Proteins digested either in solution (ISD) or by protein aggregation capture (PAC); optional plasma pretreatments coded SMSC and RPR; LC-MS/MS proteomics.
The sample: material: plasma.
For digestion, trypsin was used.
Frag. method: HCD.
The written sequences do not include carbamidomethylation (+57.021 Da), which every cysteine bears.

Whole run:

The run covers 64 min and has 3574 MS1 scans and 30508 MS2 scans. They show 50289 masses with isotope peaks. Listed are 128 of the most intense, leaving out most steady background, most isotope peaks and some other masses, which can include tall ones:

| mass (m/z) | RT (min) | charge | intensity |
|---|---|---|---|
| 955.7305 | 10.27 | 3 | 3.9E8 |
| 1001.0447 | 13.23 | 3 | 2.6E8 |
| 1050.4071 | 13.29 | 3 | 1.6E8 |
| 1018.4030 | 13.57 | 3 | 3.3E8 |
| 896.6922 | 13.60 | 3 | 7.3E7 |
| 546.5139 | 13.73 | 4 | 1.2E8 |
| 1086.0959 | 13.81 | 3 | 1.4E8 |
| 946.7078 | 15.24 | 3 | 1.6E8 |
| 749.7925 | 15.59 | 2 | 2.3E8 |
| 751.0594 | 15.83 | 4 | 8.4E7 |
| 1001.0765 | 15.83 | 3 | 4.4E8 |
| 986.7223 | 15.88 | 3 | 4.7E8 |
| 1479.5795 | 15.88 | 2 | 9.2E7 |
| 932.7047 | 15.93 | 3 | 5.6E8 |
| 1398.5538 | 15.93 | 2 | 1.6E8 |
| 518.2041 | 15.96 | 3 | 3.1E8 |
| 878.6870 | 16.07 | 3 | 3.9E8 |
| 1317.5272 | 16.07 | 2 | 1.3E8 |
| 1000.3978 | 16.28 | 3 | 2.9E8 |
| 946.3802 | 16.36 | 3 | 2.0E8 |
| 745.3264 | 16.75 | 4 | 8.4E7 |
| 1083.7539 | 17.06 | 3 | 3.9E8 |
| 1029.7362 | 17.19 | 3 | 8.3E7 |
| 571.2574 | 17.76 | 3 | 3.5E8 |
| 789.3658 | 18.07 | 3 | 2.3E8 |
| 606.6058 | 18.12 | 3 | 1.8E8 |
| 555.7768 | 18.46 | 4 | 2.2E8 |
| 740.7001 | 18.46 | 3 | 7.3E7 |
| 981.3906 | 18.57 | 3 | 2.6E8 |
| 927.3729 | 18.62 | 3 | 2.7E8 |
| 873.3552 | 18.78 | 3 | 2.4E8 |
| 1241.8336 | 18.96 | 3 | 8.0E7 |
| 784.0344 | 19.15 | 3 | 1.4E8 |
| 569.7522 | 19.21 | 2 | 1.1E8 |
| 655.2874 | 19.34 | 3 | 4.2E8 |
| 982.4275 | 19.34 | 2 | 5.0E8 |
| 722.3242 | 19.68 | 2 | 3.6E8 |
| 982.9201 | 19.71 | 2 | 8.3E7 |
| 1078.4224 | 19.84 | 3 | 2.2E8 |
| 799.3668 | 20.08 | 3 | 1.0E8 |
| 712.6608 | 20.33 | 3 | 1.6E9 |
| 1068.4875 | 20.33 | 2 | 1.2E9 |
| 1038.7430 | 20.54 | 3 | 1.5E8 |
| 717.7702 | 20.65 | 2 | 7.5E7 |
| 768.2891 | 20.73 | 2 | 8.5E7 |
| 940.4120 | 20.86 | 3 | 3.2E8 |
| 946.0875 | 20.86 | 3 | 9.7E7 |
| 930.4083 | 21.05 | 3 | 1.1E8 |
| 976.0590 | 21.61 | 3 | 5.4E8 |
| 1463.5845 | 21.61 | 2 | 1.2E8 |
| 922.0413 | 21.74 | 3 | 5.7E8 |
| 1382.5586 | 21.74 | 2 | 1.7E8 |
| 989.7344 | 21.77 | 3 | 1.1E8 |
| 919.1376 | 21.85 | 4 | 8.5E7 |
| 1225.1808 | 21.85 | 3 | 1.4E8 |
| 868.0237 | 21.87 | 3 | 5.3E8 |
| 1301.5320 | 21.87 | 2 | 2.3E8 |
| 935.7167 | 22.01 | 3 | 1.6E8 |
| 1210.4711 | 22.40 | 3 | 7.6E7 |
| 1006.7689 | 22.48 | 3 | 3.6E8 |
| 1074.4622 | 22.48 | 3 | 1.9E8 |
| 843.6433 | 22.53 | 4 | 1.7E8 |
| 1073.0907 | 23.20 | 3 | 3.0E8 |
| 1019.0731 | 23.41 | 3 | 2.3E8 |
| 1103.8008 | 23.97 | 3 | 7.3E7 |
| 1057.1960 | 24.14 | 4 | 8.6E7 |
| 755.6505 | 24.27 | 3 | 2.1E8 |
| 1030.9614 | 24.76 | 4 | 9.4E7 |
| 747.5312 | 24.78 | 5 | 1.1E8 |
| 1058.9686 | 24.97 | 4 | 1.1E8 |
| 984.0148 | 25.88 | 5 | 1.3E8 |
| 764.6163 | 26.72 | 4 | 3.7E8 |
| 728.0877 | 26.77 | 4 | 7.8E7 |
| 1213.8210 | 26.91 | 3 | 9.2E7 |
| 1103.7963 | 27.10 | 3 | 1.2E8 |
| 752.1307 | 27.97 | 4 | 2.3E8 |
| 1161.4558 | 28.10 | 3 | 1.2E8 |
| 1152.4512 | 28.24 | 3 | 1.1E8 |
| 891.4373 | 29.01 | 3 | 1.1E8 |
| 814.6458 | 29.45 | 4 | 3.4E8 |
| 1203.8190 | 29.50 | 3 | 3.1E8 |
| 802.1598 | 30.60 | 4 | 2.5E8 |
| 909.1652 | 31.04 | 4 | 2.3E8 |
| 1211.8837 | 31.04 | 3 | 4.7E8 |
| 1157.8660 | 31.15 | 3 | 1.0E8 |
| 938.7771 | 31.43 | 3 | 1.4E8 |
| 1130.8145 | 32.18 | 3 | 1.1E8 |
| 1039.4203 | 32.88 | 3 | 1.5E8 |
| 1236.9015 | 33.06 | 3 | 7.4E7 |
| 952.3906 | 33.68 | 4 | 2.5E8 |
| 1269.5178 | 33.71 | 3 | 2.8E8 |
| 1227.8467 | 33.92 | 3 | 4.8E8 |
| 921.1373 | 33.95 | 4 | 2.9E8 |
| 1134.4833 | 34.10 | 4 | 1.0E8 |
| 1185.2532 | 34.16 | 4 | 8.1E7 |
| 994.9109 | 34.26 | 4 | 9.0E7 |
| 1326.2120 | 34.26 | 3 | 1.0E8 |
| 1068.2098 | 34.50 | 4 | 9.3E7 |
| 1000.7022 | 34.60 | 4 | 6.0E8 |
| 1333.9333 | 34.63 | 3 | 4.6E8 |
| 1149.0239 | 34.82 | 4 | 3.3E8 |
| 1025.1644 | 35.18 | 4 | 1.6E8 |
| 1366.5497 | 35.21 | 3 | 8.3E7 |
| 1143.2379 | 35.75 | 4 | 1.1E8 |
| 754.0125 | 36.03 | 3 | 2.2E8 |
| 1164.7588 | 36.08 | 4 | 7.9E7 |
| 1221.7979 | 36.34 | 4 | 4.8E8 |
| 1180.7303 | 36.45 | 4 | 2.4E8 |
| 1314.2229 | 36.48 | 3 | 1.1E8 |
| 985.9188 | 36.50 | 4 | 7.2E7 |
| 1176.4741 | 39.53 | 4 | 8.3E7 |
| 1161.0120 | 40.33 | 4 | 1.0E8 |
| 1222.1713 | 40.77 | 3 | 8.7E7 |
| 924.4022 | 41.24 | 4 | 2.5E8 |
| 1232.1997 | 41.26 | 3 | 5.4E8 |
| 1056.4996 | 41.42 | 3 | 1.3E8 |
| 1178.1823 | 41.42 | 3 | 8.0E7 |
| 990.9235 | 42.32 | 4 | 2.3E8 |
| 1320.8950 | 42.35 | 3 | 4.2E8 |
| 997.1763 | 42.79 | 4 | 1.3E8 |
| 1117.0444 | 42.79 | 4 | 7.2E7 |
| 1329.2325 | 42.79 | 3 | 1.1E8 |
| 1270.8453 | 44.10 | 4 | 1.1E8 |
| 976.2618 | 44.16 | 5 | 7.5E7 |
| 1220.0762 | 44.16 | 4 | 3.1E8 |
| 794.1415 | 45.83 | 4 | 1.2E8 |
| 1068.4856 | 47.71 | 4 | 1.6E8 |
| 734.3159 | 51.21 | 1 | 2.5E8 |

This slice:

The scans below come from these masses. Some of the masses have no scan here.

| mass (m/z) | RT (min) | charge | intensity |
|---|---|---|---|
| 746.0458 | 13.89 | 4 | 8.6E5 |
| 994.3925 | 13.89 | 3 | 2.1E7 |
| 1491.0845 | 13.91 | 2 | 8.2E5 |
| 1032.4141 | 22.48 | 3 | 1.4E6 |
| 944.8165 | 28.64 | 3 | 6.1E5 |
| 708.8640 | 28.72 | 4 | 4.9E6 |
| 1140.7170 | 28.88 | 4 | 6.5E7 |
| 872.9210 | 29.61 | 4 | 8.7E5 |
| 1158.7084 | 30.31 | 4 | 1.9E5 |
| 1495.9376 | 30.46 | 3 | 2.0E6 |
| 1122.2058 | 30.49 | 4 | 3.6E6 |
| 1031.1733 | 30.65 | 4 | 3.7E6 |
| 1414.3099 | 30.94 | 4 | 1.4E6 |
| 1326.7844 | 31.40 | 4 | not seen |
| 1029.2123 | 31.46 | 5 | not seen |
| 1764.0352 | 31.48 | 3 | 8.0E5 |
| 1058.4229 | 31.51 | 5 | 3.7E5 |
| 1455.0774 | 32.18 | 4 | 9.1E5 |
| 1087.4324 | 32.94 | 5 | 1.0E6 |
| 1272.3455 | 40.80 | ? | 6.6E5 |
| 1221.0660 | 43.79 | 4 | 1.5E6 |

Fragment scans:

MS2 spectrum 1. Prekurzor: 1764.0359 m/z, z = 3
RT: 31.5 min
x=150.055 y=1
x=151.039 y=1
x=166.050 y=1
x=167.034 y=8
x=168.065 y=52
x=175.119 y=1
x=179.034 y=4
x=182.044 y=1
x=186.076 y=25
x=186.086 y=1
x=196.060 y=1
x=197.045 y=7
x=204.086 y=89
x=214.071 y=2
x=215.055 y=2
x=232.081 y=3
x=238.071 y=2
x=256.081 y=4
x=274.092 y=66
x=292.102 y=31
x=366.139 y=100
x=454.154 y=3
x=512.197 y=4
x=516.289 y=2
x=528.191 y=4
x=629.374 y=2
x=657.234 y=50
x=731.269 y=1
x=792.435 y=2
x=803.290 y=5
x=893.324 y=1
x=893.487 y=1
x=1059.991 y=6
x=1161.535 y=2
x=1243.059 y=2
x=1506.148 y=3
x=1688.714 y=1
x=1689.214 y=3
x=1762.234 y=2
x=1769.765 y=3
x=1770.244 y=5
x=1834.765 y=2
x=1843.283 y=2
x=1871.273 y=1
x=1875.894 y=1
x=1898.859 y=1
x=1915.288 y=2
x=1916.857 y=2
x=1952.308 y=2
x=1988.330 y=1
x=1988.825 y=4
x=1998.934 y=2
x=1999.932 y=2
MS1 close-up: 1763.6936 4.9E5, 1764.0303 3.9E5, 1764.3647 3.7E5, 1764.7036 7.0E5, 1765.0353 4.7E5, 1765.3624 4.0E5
Peptide call: QDQCIYN[+3372.1902]TTYLNVQR as its M+2 isotope [probable, 90%]
Ion assignments:
HexNAc-2H2O oxonium 168.065
y1 175.119
HexNAc-H2O oxonium 186.076
HexNAc oxonium 204.086
NeuAc-H2O oxonium 274.092
NeuAc oxonium 292.102
HexHexNAc oxonium 366.139
HexHexNAcFuc oxonium 512.197
y4 516.289
Hex2HexNAc oxonium 528.191
y5 629.374
HexHexNAcNeuAc oxonium 657.234
y6 792.435
y7 893.487
Y1^2+ 1059.991
Y2^2+ 1161.535

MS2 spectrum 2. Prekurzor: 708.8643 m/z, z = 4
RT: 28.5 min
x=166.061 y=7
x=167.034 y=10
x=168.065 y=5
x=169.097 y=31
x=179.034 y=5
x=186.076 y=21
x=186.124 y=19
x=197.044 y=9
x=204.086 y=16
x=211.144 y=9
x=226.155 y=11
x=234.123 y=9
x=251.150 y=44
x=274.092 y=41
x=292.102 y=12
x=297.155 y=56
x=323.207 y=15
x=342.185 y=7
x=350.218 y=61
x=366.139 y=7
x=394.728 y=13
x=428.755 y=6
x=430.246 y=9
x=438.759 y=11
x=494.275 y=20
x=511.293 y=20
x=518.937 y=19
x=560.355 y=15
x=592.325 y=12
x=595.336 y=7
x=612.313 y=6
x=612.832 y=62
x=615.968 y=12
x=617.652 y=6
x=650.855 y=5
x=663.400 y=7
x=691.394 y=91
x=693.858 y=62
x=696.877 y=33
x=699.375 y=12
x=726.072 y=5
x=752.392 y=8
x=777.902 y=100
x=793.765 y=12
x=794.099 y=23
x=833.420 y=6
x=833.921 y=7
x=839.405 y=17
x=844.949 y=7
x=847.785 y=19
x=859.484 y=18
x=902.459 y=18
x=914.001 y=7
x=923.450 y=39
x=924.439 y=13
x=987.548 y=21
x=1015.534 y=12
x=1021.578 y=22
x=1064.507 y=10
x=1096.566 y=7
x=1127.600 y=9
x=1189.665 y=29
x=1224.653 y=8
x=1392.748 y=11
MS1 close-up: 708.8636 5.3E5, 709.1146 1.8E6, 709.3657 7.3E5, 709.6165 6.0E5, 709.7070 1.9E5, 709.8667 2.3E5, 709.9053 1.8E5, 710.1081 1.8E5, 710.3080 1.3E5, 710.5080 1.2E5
Peptide call: LHVPLMPAQPAPPKPQPTTR with O-linked sugar of composition HexNAc1Hex1NeuAc1 (+656.228 Da); the site is not settled [probable, 90%]
Ion assignments:
HexNAc-2H2O oxonium 168.065
int(PA) 169.097
HexNAc-H2O oxonium 186.076
HexNAc oxonium 204.086
int(PL) 211.144
int(PK) 226.155
b2 251.150
NeuAc-H2O oxonium 274.092
NeuAc oxonium 292.102
int(PAQ) 297.155
int(PPK) 323.207
int(PLM) 342.185
b3 350.218
HexHexNAc oxonium 366.139
b7^2+ 394.728
b8^2+ 430.246
b9^2+ 494.275
y9^2+ 511.293
b5 560.355
y11^2+ 595.336
y12-NH3^2+ 650.855
a6 663.400
b6 691.394
y6 699.375
Y0^3+ 726.072
Y1^3+ 793.765
Y1^3+ isotope 794.099
b8 859.484
y17^2+ 914.001
b9 987.548
y9 1021.578
y11 1189.665

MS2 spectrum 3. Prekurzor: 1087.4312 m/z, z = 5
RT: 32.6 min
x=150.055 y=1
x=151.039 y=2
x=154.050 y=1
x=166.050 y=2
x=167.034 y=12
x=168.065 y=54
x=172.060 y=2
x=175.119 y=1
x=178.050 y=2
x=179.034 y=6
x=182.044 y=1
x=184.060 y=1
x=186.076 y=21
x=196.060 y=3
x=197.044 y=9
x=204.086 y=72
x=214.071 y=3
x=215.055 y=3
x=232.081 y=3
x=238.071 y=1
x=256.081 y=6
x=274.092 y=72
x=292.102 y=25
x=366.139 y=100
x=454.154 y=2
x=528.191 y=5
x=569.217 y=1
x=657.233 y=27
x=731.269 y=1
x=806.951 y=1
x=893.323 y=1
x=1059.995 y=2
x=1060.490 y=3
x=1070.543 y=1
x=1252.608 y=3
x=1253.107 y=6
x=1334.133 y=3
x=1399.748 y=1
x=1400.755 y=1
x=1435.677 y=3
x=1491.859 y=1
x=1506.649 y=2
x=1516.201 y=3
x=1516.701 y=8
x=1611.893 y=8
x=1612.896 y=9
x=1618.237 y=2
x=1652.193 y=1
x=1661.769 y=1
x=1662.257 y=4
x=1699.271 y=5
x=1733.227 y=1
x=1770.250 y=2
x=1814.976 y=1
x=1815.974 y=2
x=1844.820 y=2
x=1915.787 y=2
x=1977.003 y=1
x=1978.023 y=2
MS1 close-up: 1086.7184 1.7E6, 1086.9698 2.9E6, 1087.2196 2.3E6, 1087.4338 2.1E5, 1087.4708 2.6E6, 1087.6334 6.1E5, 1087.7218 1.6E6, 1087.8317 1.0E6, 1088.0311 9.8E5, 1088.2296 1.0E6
Peptide call: no confident match

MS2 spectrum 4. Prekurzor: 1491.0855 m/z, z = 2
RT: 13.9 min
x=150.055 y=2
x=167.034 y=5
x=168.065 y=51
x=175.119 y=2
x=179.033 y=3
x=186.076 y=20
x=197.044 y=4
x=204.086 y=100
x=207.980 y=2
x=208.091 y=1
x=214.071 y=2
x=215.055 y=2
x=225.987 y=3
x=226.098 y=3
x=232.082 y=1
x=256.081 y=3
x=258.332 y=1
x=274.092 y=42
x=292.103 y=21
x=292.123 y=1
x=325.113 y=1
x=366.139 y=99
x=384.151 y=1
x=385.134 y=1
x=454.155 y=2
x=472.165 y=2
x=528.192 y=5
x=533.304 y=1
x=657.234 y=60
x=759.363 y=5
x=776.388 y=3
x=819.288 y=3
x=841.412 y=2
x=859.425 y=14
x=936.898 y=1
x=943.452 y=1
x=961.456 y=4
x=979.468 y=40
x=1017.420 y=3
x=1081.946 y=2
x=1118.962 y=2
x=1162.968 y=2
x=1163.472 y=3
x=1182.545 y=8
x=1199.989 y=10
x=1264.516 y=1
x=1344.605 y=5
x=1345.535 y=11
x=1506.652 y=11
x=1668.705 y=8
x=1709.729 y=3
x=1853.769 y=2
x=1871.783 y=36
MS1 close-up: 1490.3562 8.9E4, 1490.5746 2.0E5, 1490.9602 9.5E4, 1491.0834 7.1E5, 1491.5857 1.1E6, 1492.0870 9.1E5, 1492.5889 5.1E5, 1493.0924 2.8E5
Peptide call: EN[+2204.7724]GTISR [probable, 90%]
Ion assignments:
HexNAc-2H2O oxonium 168.065
y1 175.119
HexNAc-H2O oxonium 186.076
HexNAc oxonium 204.086
NeuAc-H2O oxonium 274.092
NeuAc oxonium 292.103
HexHexNAc oxonium 366.139
b4-H2O 384.151
b4-NH3 385.134
Hex2HexNAc oxonium 528.192
y5 533.304
HexHexNAcNeuAc oxonium 657.234
Y0 776.388
Y1 979.468
Y2 1182.545
Y3 1344.605
Y4 1506.652
Y5 1668.705

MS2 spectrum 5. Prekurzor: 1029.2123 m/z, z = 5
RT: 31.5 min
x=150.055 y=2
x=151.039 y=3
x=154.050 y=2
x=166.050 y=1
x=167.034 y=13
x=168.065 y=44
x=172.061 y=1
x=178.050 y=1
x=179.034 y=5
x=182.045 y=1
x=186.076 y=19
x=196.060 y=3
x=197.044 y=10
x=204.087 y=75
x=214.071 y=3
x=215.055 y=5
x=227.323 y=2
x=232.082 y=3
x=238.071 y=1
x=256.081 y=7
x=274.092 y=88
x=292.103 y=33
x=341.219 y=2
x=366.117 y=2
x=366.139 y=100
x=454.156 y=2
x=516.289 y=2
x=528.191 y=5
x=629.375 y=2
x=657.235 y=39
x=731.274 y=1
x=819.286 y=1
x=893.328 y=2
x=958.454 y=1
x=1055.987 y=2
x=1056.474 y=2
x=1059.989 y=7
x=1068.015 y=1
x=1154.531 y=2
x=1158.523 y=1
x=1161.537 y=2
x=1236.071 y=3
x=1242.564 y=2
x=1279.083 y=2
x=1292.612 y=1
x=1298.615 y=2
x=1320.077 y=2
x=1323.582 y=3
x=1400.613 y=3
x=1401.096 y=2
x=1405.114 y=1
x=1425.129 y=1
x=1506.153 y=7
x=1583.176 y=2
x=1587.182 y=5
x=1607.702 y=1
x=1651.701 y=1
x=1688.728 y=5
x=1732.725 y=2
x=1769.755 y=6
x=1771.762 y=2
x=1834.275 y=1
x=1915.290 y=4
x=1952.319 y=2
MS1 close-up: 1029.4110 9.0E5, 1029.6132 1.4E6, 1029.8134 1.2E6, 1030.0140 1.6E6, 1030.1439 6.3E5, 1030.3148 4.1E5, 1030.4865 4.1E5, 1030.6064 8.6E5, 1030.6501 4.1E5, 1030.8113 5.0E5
Peptide call: not identified

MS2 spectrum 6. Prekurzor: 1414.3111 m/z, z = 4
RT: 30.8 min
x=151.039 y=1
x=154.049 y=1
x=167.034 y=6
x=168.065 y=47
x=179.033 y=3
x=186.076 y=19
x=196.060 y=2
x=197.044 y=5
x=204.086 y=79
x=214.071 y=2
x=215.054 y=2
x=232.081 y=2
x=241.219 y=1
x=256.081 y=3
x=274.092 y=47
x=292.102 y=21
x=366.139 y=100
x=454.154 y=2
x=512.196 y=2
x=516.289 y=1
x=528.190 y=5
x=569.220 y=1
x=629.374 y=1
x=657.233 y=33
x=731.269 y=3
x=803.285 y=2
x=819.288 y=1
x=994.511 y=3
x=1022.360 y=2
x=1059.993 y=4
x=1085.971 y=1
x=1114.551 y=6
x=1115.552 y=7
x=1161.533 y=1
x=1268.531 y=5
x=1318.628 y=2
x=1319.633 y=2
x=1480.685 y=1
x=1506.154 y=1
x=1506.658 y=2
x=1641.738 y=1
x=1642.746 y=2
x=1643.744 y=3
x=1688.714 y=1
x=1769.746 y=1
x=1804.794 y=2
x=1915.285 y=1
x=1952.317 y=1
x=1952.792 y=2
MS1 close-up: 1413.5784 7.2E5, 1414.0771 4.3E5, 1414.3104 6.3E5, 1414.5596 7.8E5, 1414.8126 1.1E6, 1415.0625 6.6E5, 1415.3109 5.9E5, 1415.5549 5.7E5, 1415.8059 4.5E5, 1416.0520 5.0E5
Peptide call: unassigned

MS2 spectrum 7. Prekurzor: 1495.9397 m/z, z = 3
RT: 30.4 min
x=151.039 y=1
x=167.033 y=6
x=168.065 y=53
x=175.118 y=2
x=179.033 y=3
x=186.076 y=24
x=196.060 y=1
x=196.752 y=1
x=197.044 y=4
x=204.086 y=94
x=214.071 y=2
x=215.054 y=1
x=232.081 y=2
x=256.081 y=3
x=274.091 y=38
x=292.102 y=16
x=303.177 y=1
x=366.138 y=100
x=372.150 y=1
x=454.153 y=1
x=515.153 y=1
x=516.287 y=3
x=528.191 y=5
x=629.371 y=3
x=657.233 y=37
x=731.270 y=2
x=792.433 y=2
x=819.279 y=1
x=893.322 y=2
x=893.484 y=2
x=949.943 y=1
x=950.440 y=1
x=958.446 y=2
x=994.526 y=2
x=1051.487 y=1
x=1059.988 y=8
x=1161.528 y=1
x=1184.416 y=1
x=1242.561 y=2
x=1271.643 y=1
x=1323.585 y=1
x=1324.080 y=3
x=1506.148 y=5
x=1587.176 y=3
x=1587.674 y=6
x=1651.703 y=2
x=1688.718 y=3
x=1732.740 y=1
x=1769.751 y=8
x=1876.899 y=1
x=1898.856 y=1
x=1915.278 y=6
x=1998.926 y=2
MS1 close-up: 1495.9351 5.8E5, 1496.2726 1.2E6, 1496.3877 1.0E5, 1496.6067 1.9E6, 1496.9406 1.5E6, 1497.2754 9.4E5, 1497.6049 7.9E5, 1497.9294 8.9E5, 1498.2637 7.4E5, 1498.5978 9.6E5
Peptide call: QDQCIYN[+2569.9046]TTYLNVQR [probable, 90%]
Ion assignments:
HexNAc-2H2O oxonium 168.065
y1 175.118
HexNAc-H2O oxonium 186.076
HexNAc oxonium 204.086
NeuAc-H2O oxonium 274.091
NeuAc oxonium 292.102
y2 303.177
HexHexNAc oxonium 366.138
b3 372.150
b4-NH3 515.153
y4 516.287
Hex2HexNAc oxonium 528.191
y5 629.371
HexHexNAcNeuAc oxonium 657.233
y6 792.433
y7 893.484
Y0^2+ 958.446
y8 994.526
Y1^2+ 1059.988
Y2^2+ 1161.528
Y3^2+ 1242.561
y10 1271.643
Y4^2+ 1323.585
Y4^2+ isotope 1324.080

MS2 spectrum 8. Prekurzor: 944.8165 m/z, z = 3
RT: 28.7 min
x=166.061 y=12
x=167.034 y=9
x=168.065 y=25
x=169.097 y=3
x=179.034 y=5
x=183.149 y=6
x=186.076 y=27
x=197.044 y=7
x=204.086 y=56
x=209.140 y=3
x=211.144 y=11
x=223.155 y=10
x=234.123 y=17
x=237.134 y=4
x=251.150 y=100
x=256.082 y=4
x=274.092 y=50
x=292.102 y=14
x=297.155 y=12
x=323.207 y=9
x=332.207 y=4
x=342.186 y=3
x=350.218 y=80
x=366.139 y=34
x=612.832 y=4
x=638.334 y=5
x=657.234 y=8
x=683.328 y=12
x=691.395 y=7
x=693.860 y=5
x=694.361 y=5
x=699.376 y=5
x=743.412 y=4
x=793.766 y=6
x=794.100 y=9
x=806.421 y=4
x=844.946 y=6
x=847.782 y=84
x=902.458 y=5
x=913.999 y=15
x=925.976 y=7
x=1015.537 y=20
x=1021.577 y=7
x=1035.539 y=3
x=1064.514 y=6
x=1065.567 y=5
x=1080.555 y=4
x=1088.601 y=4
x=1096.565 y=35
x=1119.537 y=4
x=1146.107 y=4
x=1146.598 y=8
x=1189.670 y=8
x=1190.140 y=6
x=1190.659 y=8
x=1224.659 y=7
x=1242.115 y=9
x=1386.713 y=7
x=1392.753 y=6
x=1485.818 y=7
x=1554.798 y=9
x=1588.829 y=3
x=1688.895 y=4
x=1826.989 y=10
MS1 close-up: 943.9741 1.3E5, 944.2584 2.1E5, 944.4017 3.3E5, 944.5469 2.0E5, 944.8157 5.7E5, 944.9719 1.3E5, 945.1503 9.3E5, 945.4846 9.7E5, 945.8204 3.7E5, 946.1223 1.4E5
Peptide call: unassigned

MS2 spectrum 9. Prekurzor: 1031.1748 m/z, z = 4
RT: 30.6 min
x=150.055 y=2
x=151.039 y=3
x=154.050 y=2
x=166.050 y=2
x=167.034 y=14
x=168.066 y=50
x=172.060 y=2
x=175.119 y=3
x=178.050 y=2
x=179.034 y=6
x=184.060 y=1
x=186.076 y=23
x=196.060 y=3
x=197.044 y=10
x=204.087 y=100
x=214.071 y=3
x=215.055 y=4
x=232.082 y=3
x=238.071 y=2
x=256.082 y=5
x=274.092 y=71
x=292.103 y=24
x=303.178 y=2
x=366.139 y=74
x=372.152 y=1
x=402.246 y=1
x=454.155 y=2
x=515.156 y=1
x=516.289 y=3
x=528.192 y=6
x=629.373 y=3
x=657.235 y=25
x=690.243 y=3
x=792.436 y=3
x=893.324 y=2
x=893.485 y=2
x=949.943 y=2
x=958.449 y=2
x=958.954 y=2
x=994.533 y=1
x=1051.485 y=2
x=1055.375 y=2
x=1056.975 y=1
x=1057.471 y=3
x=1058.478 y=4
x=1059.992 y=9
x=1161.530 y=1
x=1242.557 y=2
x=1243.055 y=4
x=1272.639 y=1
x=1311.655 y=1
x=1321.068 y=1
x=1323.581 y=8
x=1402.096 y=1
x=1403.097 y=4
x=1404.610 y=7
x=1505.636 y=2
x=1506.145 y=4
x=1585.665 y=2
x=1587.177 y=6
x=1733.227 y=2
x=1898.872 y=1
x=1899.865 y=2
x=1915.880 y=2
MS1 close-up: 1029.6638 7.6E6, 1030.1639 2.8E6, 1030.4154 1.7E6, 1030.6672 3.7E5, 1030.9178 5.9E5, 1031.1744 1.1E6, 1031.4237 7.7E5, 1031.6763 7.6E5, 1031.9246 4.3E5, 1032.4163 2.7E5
Peptide call: QDQCIYN[+2204.7724]TTYLNVQR as its M+1 isotope [probable, 90%]
Ion assignments:
HexNAc-2H2O oxonium 168.066
y1 175.119
HexNAc-H2O oxonium 186.076
HexNAc oxonium 204.087
NeuAc-H2O oxonium 274.092
NeuAc oxonium 292.103
y2 303.178
HexHexNAc oxonium 366.139
b3 372.152
y3 402.246
b4-NH3 515.156
y4 516.289
Hex2HexNAc oxonium 528.192
y5 629.373
HexHexNAcNeuAc oxonium 657.235
y6 792.436
y7 893.485
Y0^2+ 958.449
Y0^2+ isotope 958.954
y8 994.533
Y1^2+ 1059.992
Y2^2+ 1161.530
Y3^2+ 1242.557
Y3^2+ isotope 1243.055
Y4^2+ 1323.581
Y5^2+ 1404.610

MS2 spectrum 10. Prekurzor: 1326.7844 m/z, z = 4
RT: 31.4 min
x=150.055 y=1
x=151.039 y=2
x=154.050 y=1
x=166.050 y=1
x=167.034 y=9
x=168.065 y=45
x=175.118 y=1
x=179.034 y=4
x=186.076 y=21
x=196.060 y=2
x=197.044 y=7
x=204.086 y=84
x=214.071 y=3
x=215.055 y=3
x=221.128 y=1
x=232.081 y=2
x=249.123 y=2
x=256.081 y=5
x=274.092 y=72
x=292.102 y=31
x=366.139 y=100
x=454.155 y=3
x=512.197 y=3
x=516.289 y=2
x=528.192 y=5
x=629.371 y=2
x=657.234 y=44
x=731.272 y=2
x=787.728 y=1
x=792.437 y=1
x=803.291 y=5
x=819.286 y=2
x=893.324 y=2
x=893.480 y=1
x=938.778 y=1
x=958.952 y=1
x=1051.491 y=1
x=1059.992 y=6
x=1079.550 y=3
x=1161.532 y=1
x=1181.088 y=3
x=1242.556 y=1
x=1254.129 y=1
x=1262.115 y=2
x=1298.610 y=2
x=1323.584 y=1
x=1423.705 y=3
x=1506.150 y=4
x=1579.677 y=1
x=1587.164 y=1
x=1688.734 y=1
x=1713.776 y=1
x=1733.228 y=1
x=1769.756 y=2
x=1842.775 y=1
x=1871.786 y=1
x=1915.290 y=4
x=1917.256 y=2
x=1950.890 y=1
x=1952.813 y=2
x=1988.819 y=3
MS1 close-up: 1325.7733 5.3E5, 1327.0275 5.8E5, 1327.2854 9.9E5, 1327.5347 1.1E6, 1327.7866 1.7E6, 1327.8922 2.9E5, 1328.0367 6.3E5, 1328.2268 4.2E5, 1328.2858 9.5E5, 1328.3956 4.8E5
Peptide call: QDQCIYNTTYLNVQR plus an N-glycan near 3388 Da; its composition is open [probable, 90%]
Ion assignments:
HexNAc-2H2O oxonium 168.065
y1 175.118
HexNAc-H2O oxonium 186.076
HexNAc oxonium 204.086
NeuAc-H2O oxonium 274.092
NeuAc oxonium 292.102
HexHexNAc oxonium 366.139
y4 516.289
Hex2HexNAc oxonium 528.192
y5 629.371
HexHexNAcNeuAc oxonium 657.234
y6 792.437
y7 893.480
Y1^2+ 1059.992
Y2^2+ 1161.532
Y3^2+ 1242.556
Y4^2+ 1323.584

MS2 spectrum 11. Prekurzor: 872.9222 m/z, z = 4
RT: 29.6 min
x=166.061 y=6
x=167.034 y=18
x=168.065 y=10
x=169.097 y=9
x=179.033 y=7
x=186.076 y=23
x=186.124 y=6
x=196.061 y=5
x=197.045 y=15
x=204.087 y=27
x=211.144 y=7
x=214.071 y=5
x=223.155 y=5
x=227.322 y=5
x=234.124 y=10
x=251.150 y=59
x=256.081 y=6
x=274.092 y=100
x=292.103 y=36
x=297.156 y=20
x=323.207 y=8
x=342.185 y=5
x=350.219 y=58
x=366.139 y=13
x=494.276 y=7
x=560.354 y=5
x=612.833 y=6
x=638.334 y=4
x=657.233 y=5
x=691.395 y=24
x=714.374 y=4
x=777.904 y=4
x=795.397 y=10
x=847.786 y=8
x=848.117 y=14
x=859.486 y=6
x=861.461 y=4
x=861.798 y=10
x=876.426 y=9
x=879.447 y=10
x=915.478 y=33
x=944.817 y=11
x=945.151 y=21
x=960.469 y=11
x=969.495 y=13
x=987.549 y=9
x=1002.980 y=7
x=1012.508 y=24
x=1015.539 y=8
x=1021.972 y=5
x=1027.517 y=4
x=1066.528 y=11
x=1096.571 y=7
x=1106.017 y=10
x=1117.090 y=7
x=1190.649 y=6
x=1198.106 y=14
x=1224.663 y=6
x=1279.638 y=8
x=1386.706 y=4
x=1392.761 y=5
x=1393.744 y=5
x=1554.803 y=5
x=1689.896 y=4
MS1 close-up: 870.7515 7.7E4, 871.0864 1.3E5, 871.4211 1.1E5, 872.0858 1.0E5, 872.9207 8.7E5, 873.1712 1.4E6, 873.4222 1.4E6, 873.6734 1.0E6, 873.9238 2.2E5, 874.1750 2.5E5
Peptide call: unidentified

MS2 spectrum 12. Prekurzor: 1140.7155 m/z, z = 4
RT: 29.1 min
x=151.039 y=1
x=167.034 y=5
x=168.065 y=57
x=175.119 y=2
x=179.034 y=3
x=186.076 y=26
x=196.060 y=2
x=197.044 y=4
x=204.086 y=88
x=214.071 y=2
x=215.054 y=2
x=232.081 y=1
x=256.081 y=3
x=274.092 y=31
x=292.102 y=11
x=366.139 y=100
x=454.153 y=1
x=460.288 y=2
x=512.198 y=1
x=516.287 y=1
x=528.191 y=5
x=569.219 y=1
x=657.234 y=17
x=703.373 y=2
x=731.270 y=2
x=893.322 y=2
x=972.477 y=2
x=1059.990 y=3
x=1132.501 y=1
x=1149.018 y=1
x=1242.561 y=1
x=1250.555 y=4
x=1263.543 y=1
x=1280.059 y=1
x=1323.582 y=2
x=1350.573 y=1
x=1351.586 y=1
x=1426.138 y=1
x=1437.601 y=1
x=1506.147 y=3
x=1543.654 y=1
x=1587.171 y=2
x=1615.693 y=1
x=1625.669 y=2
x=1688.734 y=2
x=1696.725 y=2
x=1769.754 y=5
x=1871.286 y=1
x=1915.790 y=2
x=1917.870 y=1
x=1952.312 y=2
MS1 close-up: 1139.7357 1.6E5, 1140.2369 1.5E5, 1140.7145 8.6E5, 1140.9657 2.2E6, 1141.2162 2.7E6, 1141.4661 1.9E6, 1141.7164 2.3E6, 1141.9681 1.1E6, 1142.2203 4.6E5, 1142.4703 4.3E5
Peptide call: unassigned

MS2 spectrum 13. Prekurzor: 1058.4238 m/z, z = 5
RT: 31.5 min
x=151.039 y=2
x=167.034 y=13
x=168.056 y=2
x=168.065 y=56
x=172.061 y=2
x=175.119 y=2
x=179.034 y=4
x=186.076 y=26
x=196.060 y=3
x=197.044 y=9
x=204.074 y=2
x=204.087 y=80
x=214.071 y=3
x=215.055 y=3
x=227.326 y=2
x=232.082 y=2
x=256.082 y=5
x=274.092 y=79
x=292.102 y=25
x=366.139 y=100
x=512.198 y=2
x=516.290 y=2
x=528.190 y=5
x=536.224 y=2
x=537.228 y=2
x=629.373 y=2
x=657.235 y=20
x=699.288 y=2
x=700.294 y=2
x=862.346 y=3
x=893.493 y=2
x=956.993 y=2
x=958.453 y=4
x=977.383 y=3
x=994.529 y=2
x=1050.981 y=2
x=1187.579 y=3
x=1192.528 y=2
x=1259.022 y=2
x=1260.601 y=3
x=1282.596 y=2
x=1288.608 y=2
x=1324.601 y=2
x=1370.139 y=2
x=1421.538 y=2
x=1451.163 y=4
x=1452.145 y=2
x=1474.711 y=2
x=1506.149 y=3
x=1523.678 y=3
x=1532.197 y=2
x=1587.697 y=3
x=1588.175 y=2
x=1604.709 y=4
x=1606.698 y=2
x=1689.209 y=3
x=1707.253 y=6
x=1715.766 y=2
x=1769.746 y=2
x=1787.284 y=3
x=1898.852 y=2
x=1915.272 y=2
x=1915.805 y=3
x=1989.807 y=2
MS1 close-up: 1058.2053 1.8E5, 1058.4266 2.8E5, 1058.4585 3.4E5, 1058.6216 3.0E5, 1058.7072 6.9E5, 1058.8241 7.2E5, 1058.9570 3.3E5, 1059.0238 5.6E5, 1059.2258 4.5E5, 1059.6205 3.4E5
Peptide call: none found

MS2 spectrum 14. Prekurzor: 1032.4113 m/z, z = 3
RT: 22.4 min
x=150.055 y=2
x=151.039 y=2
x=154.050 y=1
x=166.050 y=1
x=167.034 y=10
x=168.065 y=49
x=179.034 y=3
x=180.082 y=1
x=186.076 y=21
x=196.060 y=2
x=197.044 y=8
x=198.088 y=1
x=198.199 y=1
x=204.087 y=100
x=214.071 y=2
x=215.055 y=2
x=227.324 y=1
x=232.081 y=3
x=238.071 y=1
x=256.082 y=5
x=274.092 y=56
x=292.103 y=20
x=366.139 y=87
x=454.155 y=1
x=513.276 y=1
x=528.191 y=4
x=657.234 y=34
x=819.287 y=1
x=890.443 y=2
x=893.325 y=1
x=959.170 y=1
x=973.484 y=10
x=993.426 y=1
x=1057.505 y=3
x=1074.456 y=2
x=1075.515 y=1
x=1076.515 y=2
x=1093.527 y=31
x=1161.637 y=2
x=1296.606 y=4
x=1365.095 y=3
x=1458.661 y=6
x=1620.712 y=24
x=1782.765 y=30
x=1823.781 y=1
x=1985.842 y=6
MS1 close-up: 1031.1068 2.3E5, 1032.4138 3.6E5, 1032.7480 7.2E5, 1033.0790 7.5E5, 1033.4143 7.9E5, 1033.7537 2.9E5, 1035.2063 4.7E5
Peptide call: no confident match

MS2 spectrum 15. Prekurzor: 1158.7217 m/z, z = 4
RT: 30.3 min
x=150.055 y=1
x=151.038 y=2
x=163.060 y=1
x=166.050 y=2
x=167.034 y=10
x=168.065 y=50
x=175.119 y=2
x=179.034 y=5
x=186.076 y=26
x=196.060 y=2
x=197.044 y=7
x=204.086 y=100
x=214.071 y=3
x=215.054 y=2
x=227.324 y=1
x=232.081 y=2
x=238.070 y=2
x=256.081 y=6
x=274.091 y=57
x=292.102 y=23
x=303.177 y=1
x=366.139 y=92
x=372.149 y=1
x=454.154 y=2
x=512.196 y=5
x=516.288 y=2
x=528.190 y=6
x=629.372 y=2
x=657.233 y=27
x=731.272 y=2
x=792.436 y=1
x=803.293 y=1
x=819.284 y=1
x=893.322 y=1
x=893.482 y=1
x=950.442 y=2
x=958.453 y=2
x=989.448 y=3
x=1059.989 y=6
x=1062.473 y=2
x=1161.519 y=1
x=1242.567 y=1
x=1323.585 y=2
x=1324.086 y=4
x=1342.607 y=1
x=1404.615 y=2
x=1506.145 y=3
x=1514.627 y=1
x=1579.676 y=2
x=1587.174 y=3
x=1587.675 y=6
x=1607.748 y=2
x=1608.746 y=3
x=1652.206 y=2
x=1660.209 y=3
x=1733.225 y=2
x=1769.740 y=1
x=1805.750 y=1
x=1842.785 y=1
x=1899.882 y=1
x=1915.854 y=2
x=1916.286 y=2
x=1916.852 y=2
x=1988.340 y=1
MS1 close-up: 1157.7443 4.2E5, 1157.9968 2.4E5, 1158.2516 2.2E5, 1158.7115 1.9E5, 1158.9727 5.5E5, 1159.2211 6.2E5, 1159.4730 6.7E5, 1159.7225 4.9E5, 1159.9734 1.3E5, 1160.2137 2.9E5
Peptide call: QDQCIYN[+2715.9626]TTYLNVQR [probable, 90%]
Ion assignments:
HexNAc-2H2O oxonium 168.065
y1 175.119
HexNAc-H2O oxonium 186.076
HexNAc oxonium 204.086
NeuAc-H2O oxonium 274.091
NeuAc oxonium 292.102
y2 303.177
HexHexNAc oxonium 366.139
b3 372.149
HexHexNAcFuc oxonium 512.196
y4 516.288
Hex2HexNAc oxonium 528.190
y5 629.372
HexHexNAcNeuAc oxonium 657.233
y6 792.436
y7 893.482
Y0^2+ 958.453
Y1^2+ 1059.989
Y2^2+ 1161.519
Y4^2+ 1323.585
Y4^2+ isotope 1324.086
Y5^2+ 1404.615

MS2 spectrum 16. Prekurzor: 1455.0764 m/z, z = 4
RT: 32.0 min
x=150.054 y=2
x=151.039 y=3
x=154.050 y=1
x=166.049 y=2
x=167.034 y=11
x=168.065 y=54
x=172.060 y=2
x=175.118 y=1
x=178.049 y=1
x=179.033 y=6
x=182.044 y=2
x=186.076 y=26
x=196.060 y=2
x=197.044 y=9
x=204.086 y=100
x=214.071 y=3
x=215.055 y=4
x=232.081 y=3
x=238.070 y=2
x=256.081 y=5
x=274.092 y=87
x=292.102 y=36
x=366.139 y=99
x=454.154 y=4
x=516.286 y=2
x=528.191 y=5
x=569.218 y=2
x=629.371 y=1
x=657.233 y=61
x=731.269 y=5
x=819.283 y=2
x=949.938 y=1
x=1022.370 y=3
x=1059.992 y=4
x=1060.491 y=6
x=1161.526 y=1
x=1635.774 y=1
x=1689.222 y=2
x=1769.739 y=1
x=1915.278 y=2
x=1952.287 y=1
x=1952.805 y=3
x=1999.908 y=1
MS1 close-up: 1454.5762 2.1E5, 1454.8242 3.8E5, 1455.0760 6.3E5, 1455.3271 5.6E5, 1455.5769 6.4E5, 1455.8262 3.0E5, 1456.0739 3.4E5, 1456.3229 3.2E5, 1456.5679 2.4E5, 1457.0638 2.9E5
Peptide call: QDQCIYNTTYLNVQR with an N-glycan of about 3900 Da, composition not settled, taking the precursor as the M+1 isotope peak [probable, 90%]
Ion assignments:
HexNAc-2H2O oxonium 168.065
y1 175.118
HexNAc-H2O oxonium 186.076
HexNAc oxonium 204.086
NeuAc-H2O oxonium 274.092
NeuAc oxonium 292.102
HexHexNAc oxonium 366.139
y4 516.286
Hex2HexNAc oxonium 528.191
y5 629.371
HexHexNAcNeuAc oxonium 657.233
Y1^2+ 1059.992
Y1^2+ isotope 1060.491
Y2^2+ 1161.526

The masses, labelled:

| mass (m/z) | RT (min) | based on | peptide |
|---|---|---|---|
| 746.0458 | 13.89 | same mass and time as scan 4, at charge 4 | EN[+2204.7724]GTISR |
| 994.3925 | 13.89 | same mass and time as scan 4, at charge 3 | EN[+2204.7724]GTISR |
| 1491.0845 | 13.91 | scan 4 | EN[+2204.7724]GTISR |
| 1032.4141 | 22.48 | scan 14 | unassigned |
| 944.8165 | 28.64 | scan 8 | unassigned |
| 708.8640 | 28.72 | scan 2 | LHVPLMPAQPAPPKPQPTTR with O-linked sugar of composition HexNAc1Hex1NeuAc1 (+656.228 Da); the site is not settled |
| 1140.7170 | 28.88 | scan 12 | unassigned |
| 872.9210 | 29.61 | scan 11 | unassigned |
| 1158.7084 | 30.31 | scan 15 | QDQCIYN[+2715.9626]TTYLNVQR |
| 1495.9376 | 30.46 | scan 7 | QDQCIYN[+2569.9046]TTYLNVQR |
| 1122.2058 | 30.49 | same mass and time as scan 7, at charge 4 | QDQCIYN[+2569.9046]TTYLNVQR |
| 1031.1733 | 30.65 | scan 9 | QDQCIYN[+2204.7724]TTYLNVQR as its M+1 isotope |
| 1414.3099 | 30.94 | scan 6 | unassigned |
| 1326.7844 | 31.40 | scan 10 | QDQCIYNTTYLNVQR carrying about 3388 Da of N-glycan of unsettled composition |
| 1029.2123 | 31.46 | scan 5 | unassigned |
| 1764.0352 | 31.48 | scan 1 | QDQCIYN[+3372.1902]TTYLNVQR as its M+2 isotope |
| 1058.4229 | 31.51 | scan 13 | unassigned |
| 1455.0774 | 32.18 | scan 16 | QDQCIYNTTYLNVQR with an N-glycan of about 3900 Da, composition not settled, taking the precursor as the M+1 isotope peak |
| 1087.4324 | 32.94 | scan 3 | unassigned |
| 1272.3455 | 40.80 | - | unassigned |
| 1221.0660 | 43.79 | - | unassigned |